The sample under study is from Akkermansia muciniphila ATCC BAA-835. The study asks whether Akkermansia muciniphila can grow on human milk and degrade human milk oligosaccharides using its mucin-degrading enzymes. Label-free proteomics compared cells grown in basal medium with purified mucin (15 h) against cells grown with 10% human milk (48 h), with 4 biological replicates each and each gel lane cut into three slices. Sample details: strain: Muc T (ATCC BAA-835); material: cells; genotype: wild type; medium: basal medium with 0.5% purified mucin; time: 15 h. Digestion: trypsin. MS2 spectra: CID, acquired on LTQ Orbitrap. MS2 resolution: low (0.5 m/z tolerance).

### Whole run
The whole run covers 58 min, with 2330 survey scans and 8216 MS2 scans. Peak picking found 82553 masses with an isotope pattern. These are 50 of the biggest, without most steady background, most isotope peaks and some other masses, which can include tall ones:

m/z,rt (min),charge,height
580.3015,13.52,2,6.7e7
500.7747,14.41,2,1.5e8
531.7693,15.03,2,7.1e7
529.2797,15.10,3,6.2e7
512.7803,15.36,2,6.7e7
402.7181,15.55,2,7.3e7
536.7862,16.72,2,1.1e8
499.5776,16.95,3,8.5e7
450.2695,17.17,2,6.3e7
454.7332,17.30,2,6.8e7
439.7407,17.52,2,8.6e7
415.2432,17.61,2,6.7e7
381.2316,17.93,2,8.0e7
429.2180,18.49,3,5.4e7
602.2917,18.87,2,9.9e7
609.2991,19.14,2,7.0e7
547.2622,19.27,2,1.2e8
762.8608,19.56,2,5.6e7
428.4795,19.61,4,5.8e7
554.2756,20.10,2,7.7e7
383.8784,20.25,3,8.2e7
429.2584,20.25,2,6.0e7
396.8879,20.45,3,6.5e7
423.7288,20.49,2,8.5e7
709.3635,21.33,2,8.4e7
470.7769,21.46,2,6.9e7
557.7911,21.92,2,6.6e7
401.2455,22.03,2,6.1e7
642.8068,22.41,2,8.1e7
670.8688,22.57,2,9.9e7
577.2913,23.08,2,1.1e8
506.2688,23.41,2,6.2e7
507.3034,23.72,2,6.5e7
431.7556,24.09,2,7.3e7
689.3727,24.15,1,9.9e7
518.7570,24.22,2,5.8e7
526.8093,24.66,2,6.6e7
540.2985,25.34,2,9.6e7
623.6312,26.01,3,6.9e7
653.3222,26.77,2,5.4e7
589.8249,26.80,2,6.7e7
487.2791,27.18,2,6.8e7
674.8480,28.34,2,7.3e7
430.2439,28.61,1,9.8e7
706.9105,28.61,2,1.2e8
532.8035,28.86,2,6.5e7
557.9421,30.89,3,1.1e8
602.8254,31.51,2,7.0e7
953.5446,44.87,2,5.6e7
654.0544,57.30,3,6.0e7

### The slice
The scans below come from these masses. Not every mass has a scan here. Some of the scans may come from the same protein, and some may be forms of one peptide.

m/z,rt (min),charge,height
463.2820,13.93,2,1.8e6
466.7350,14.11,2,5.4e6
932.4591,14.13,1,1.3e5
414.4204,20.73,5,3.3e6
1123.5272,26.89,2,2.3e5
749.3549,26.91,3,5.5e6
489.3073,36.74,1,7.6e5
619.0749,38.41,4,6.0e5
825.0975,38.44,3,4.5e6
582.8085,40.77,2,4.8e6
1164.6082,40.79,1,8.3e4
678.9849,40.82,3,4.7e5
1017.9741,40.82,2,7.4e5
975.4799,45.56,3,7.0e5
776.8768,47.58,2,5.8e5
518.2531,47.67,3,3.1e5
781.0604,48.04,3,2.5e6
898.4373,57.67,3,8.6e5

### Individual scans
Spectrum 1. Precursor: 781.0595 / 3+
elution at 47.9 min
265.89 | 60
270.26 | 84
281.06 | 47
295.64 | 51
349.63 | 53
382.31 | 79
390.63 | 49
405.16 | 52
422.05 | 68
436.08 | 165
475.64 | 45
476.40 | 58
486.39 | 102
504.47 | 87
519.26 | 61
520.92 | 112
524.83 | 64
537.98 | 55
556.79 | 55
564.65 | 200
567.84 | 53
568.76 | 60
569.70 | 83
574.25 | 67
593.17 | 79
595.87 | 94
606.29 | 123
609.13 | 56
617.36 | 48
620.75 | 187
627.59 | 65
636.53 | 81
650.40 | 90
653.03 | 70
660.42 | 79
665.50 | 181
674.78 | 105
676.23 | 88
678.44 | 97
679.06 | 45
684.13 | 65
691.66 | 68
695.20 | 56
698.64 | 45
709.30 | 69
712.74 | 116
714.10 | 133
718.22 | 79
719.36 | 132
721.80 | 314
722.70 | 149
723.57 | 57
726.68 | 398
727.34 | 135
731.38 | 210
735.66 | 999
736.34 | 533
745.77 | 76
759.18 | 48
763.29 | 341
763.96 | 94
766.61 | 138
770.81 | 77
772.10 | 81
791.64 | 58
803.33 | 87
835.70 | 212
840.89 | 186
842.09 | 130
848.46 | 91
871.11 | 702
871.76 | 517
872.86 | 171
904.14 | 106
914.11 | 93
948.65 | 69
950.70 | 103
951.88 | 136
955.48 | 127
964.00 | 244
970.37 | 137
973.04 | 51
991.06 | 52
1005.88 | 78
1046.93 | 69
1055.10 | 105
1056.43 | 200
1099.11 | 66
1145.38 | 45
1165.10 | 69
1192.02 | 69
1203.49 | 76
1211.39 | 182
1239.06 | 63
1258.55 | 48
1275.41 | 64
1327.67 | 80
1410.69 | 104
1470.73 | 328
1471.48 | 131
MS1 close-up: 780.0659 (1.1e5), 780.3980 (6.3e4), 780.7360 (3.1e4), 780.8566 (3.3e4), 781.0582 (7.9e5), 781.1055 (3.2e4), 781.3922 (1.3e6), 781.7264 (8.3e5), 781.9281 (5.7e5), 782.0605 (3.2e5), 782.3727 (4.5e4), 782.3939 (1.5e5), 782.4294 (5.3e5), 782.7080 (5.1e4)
Likeliest peptide: SSDIIHDGAGLFSGLPNPMTVGR [99%]
Protein: Anthranilate phosphoribosyltransferase (trpD, B2ULG6)
Peak identities:
660.42: y6
871.11: y8
564.65: y11 2+
759.18: y15 2+
970.37: y19 2+
1470.73: b15
735.66: b15 2+
955.48: b19 2+

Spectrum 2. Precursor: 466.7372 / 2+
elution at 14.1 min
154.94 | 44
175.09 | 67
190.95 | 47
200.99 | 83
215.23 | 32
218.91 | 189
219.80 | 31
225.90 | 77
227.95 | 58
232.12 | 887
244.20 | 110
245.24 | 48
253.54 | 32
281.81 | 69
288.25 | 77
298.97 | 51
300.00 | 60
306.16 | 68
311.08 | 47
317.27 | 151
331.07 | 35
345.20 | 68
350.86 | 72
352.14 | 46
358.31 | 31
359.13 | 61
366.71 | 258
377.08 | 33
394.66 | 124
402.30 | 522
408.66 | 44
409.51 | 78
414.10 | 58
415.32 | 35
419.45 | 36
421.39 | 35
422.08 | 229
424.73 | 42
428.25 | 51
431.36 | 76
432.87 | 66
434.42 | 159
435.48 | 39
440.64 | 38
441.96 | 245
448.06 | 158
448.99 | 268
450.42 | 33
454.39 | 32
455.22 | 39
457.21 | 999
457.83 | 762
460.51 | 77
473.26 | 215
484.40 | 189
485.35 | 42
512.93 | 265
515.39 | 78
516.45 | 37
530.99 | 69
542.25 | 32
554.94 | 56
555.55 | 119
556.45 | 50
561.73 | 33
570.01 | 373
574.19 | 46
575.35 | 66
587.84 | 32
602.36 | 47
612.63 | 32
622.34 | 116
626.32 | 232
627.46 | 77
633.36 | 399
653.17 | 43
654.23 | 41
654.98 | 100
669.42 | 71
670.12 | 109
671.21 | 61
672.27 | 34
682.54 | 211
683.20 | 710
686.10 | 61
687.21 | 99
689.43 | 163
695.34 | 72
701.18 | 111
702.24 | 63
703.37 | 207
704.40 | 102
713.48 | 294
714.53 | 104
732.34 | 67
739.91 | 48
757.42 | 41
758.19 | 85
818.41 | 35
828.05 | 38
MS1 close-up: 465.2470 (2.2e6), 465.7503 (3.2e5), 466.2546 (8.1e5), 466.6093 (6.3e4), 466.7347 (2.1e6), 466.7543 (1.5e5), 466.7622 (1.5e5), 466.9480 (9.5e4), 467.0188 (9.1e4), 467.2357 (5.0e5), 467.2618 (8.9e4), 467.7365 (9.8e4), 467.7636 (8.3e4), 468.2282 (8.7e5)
Likeliest peptide: EAVC(+57.02)AGIGR [99%]
Protein: Anthranilate phosphoribosyltransferase (trpD, B2ULG6)
Peak identities:
175.09: y1
232.12: y2
345.20: y3
402.30: y4
473.26: y5
633.36: y6
317.27: y6 2+
732.34: y7
366.71: y7 2+
200.99: b2
701.18: b7
758.19: b8
683.20: b7-H2O
457.83: precursor-H2O 2+
702.24: b7 13C

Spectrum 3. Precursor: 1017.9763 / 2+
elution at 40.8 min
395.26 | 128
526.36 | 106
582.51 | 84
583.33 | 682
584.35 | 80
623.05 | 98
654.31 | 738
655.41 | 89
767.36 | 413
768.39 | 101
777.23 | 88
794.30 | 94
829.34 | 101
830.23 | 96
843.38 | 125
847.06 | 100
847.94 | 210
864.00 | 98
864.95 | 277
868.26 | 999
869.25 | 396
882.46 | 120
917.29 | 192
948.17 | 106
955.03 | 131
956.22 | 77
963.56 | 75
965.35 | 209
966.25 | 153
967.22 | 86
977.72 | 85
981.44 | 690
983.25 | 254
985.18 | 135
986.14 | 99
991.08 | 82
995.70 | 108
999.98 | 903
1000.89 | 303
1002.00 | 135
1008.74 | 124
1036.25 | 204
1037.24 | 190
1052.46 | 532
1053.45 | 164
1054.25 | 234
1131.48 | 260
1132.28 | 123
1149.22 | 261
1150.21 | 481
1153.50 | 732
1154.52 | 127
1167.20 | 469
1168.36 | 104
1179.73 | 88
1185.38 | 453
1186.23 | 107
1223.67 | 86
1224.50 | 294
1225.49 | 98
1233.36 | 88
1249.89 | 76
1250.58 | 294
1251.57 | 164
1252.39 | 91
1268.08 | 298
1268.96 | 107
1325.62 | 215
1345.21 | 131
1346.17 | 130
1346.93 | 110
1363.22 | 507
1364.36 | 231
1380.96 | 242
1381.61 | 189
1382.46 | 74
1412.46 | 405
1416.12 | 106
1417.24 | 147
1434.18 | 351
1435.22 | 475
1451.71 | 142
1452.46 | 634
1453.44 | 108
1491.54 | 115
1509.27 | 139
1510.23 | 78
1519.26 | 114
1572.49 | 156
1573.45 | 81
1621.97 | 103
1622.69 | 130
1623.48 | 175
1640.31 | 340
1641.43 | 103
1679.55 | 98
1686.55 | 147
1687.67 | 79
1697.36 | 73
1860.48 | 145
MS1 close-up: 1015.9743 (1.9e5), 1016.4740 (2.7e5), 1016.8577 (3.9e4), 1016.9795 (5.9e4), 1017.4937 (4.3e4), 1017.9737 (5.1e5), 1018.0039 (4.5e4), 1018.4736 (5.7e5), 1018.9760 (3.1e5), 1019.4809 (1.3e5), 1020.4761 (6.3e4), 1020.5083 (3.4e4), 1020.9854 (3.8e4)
Likeliest peptide: NSFNC(+57.02)STATALTLAGMGYR [99%]
Protein: Anthranilate phosphoribosyltransferase (trpD, B2ULG6)
Peak identities:
395.26: y3
583.33: y5
654.31: y6
767.36: y7
868.26: y8
981.44: y9
1052.46: y10
1153.50: y11
1224.50: y12
1325.62: y13
1412.46: y14
1572.49: y15
1686.55: y16
917.29: y17 2+
623.05: b5
882.46: b8
983.25: b9
1054.25: b10
1167.20: b11
1381.61: b13
1452.46: b14
1697.36: b17
963.56: y9-H2O
965.35: b9-H2O
1036.25: b10-H2O
1149.22: b11-H2O
1491.54: b15-H2O
1622.69: b16-H2O
1679.55: b17-H2O
1008.74: precursor-H2O 2+
584.35: y5 13C
655.41: y6 13C
768.39: y7 13C
869.25: y8 13C
1053.45: y10 13C
1154.52: y11 13C
1168.36: b11 13C
1225.49: y12 13C
1382.46: b13 13C
1453.44: b14 13C
1573.45: y15 13C
1687.67: y16 13C

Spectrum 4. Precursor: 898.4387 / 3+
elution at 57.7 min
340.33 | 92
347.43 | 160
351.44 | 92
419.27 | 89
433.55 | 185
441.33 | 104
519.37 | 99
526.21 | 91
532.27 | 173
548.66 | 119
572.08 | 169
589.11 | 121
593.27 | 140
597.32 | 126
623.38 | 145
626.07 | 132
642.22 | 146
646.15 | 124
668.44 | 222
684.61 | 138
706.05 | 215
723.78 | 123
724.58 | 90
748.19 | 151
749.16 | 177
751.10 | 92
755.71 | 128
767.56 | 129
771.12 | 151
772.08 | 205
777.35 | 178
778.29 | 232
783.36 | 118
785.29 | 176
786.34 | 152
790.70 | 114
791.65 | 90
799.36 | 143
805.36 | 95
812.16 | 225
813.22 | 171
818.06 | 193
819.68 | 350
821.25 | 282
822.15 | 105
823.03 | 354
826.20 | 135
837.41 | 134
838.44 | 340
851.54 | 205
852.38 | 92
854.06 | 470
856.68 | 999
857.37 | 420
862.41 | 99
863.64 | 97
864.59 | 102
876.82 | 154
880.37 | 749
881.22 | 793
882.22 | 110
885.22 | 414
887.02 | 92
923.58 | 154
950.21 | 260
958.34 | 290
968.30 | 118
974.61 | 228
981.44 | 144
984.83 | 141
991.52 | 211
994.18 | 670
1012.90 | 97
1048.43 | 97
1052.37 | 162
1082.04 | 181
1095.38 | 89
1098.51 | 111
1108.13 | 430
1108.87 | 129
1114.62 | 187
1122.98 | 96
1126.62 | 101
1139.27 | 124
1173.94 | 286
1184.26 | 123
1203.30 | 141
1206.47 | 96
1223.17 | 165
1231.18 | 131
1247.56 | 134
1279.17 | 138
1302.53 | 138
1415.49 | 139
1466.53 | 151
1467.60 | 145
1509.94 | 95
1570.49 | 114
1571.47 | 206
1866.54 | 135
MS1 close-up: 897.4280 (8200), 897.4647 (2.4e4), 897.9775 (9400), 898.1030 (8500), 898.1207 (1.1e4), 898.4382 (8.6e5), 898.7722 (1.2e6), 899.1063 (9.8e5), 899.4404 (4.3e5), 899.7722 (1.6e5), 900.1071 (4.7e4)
Likeliest peptide: ILDALAAGQDLTADMAAAGFADIMDGR [90%]
Protein: Anthranilate phosphoribosyltransferase (trpD, B2ULG6)
Peak identities:
777.35: y7
981.44: y9
984.83: y19 2+
526.21: b5
597.32: b6
668.44: b7
856.68: b18 2+
885.22: b19 2+
994.18: b21 2+
1108.87: b23 2+
1052.37: y10 or b22 2+

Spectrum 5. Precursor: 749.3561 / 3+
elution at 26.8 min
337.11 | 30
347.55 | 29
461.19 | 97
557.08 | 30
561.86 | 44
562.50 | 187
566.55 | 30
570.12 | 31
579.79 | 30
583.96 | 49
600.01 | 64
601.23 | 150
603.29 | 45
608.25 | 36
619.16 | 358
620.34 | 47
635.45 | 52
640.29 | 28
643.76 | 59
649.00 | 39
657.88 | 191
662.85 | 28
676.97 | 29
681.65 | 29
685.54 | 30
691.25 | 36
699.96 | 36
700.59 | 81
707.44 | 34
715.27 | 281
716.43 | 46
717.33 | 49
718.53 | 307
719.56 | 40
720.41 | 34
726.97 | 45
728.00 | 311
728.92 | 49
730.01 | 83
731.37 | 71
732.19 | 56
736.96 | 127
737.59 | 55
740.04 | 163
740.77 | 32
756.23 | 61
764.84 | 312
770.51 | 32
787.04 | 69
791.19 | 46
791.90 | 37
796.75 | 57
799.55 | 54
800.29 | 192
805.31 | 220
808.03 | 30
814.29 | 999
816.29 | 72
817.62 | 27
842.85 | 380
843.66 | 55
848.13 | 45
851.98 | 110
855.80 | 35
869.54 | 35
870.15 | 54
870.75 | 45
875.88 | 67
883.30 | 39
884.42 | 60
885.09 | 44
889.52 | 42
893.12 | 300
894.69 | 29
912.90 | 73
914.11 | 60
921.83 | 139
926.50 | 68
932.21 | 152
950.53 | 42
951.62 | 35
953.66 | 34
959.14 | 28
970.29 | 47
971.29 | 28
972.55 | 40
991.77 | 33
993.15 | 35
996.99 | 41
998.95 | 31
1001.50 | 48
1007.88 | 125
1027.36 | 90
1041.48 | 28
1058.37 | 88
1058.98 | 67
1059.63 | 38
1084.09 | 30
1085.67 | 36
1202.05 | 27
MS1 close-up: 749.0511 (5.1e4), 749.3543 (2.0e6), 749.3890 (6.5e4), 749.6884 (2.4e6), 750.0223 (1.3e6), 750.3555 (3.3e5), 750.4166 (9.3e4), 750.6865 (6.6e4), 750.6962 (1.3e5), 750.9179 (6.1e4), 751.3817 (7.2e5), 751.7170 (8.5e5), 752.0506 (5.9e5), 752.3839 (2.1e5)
Likeliest peptide: ANRVEGLEGDC(+57.02)IDVVGTGGDGR [99%]
Protein: Anthranilate phosphoribosyltransferase (trpD, B2ULG6)
Peak identities:
461.19: y5
619.16: y7
718.53: y8
932.21: y10
926.50: b9
1041.48: b10
657.88: b12 2+
715.27: b13 2+
764.84: b14 2+
814.29: b15 2+
842.85: b16 2+
893.12: b17 2+
921.83: b18 2+
1007.88: b20 2+
800.29: y9-NH3
805.31: b15-H2O 2+
601.23: b11 2+ or y7-H2O
1027.36: b21-H2O 2+ or y11-H2O
620.34: y7 13C
719.56: y8 13C

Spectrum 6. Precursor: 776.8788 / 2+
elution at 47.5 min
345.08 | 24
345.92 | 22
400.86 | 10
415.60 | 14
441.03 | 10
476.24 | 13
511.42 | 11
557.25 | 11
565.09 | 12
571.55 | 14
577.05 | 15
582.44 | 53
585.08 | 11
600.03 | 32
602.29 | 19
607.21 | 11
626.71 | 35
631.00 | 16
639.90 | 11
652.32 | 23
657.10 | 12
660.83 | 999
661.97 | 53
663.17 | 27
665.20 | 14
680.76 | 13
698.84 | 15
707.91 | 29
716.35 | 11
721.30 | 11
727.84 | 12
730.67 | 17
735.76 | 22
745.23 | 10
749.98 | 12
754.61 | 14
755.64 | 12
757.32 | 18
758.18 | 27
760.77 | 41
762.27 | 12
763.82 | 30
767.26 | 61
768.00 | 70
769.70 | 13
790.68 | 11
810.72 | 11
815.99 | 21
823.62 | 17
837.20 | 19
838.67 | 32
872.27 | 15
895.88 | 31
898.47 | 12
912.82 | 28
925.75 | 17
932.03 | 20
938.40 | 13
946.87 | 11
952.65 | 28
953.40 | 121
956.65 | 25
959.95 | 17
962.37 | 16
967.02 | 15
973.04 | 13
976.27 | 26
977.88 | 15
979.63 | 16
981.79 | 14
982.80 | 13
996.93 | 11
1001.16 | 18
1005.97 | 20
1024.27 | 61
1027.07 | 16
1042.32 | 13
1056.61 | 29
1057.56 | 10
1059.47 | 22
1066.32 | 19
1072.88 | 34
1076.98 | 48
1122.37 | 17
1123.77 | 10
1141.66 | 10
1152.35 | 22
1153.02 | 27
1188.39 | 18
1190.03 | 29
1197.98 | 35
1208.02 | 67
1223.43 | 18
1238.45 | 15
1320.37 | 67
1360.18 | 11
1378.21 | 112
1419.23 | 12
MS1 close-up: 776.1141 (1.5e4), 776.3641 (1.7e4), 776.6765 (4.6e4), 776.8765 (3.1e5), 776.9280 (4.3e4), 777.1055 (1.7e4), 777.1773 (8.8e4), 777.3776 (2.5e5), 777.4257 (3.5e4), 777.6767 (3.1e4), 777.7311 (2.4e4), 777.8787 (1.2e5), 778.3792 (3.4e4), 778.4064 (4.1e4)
Likeliest peptide: MTPAQAGC(+57.02)FLMGLR [99%]
Protein: Anthranilate phosphoribosyltransferase (trpD, B2ULG6)
Peak identities:
345.08: y3
953.40: y8
1024.27: y9
1152.35: y10
1320.37: y12
660.83: y12 2+
600.03: b6
1378.21: b13
1059.47: b10-H2O

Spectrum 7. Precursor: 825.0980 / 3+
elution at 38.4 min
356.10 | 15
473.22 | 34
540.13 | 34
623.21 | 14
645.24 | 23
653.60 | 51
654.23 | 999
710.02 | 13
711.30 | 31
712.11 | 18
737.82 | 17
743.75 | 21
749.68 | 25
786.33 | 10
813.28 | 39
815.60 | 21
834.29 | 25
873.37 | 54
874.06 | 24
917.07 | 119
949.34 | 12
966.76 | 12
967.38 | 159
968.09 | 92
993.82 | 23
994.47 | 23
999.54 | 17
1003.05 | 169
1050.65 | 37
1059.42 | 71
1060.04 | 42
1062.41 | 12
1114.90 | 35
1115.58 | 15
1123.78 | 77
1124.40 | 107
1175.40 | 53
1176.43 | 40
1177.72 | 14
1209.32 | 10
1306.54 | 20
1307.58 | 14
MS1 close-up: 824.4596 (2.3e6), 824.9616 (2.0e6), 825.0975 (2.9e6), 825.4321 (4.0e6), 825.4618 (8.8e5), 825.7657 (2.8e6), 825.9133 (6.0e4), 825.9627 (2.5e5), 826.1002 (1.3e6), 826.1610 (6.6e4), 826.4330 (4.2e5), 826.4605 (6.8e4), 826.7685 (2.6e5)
Likeliest peptide: ILELATSPELEAVC(+57.02)ISPGPSHPR [90%]
Protein: Anthranilate phosphoribosyltransferase (trpD, B2ULG6)
Peak identities:
834.29: y8
873.37: y16 2+
917.07: y17 2+
967.38: y18 2+
1003.05: y19 2+
1059.42: y20 2+
1124.40: y21 2+

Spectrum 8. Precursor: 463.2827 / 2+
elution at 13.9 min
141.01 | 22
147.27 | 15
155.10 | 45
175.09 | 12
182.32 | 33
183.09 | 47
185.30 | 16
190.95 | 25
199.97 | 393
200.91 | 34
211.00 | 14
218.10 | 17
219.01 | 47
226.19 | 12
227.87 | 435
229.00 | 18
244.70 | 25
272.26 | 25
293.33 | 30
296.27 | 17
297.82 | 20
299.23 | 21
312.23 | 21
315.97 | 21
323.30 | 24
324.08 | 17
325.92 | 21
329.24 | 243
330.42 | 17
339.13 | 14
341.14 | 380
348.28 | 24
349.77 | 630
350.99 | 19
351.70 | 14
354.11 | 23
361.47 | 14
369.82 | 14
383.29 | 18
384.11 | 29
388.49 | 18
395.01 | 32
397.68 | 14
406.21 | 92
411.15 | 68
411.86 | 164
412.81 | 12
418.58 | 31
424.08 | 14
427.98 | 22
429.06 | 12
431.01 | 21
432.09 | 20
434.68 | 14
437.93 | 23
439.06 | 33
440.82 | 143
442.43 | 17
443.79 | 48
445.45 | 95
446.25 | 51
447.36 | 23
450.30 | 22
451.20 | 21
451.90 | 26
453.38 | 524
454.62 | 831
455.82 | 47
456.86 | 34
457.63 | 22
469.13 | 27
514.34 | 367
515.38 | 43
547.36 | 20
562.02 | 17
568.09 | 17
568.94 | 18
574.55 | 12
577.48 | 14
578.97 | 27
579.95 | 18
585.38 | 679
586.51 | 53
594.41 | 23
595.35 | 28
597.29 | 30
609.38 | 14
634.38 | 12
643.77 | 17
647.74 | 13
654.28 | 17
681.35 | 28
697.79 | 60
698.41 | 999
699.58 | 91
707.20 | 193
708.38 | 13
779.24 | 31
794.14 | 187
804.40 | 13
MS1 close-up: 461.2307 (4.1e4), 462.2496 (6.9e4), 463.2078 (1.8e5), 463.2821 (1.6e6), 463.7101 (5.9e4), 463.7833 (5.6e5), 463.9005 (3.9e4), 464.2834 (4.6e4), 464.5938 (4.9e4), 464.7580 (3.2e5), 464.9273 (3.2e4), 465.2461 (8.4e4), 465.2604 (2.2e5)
Likeliest peptide: NILAGKGPR [99%]
Protein: Anthranilate phosphoribosyltransferase (trpD, B2ULG6)
Peak identities:
272.26: y2
329.24: y3
514.34: y5
585.38: y6
698.41: y7
349.77: y7 2+
406.21: y8 2+
227.87: b2
341.14: b3
469.13: b5
597.29: b6
312.23: y3-NH3
681.35: y7-NH3
323.30: b3-H2O
199.97: a2
454.62: precursor-H2O 2+
515.38: y5 13C
586.51: y6 13C
699.58: y7 13C

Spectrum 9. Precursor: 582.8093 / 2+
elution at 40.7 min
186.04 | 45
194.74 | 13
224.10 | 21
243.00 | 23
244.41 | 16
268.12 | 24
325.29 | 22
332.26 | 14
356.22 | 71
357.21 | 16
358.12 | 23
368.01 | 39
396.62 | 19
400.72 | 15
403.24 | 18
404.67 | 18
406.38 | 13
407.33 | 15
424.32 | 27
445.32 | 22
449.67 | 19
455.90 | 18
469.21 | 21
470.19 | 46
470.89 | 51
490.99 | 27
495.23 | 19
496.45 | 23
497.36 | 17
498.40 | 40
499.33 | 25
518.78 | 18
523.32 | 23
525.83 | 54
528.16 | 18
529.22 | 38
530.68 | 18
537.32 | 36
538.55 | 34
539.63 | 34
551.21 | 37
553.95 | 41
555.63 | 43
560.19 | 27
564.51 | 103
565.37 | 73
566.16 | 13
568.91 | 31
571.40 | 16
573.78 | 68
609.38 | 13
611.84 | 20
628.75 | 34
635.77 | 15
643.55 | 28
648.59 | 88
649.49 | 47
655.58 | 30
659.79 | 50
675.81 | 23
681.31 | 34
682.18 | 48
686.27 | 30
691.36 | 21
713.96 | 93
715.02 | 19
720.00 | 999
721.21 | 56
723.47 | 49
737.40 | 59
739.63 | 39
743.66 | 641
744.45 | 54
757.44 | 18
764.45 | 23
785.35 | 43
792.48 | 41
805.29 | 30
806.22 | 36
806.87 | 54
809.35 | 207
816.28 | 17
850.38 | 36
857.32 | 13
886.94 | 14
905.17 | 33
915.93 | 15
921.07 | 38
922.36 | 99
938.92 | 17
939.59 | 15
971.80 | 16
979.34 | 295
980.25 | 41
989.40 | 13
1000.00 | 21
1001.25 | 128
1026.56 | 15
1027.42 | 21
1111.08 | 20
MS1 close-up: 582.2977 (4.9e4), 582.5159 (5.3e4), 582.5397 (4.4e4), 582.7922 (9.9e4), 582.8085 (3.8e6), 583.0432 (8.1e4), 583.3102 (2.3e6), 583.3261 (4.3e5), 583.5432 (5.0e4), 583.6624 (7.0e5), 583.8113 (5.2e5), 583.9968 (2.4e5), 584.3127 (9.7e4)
Likeliest peptide: NAGLC(+57.02)LEFLK [99%]
Protein: Anthranilate phosphoribosyltransferase (trpD, B2ULG6)
Peak identities:
809.35: y6
922.36: y7
979.34: y8
186.04: b2
356.22: b4
1001.25: b9-NH3
357.21: b4 13C
980.25: y8 13C

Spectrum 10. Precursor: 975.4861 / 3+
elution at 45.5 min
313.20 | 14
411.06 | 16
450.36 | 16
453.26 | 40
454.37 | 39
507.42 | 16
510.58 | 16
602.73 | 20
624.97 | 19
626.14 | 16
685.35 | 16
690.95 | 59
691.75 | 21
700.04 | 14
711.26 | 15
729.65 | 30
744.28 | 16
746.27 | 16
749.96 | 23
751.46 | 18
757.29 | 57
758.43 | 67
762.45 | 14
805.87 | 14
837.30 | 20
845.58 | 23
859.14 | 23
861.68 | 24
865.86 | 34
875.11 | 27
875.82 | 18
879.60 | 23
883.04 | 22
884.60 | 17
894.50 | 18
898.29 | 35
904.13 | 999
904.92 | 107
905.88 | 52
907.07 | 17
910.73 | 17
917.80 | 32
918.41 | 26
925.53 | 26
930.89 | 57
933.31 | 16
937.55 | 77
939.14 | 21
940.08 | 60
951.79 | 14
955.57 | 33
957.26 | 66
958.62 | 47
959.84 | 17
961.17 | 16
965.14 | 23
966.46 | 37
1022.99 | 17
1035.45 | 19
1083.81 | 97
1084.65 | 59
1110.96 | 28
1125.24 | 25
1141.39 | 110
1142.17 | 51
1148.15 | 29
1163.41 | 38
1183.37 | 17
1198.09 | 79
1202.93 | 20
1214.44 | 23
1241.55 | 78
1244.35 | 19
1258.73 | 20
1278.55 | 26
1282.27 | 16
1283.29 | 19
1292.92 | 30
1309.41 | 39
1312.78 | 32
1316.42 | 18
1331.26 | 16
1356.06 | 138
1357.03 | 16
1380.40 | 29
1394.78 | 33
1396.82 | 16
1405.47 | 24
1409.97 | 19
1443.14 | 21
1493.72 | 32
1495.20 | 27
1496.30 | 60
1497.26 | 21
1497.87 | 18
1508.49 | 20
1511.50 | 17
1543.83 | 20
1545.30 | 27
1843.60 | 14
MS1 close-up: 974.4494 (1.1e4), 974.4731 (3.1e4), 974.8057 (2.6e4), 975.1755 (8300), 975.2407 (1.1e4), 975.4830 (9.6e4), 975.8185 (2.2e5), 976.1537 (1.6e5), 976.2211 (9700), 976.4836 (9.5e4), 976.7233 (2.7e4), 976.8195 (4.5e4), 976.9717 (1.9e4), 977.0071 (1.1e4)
Likeliest peptide: LTPMSLDPLDYGIQPC(+57.02)NPEELAVHSK [85%]
Protein: Anthranilate phosphoribosyltransferase (trpD, B2ULG6)
Peak identities:
1141.39: y20 2+
1198.09: y21 2+
1241.55: y22 2+
1356.06: y24 2+
904.13: y24 3+
758.43: b7
958.62: b17 2+
453.26: y4-NH3
1083.81: y19 2+ or b10

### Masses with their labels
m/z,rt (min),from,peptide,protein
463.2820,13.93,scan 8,NILAGKGPR,trpD
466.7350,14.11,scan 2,EAVC(+57.02)AGIGR,trpD
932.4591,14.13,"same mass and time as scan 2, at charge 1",EAVC(+57.02)AGIGR,trpD
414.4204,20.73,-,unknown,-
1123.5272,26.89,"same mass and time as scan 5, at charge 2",ANRVEGLEGDC(+57.02)IDVVGTGGDGR,trpD
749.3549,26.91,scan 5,ANRVEGLEGDC(+57.02)IDVVGTGGDGR,trpD
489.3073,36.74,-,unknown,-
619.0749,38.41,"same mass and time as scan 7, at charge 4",ILELATSPELEAVC(+57.02)ISPGPSHPR,trpD
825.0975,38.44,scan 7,ILELATSPELEAVC(+57.02)ISPGPSHPR,trpD
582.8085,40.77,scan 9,NAGLC(+57.02)LEFLK,trpD
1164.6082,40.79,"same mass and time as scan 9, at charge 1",NAGLC(+57.02)LEFLK,trpD
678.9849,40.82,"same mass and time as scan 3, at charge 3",NSFNC(+57.02)STATALTLAGMGYR,trpD
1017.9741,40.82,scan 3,NSFNC(+57.02)STATALTLAGMGYR,trpD
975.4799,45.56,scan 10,LTPMSLDPLDYGIQPC(+57.02)NPEELAVHSK,trpD
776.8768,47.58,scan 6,MTPAQAGC(+57.02)FLMGLR,trpD
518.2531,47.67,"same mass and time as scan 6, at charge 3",MTPAQAGC(+57.02)FLMGLR,trpD
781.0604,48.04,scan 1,SSDIIHDGAGLFSGLPNPMTVGR,trpD
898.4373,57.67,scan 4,ILDALAAGQDLTADMAAAGFADIMDGR,trpD

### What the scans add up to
- Scans 1, 2, 3, 4, 5, 6, 7, 8, 9 and 10: 10 peptides of Anthranilate phosphoribosyltransferase (trpD, B2ULG6). These scans cover residues 36-68, 105-127, 204-244, 264-304, 442-467, 476-484 and 516-524 of its 530 residues.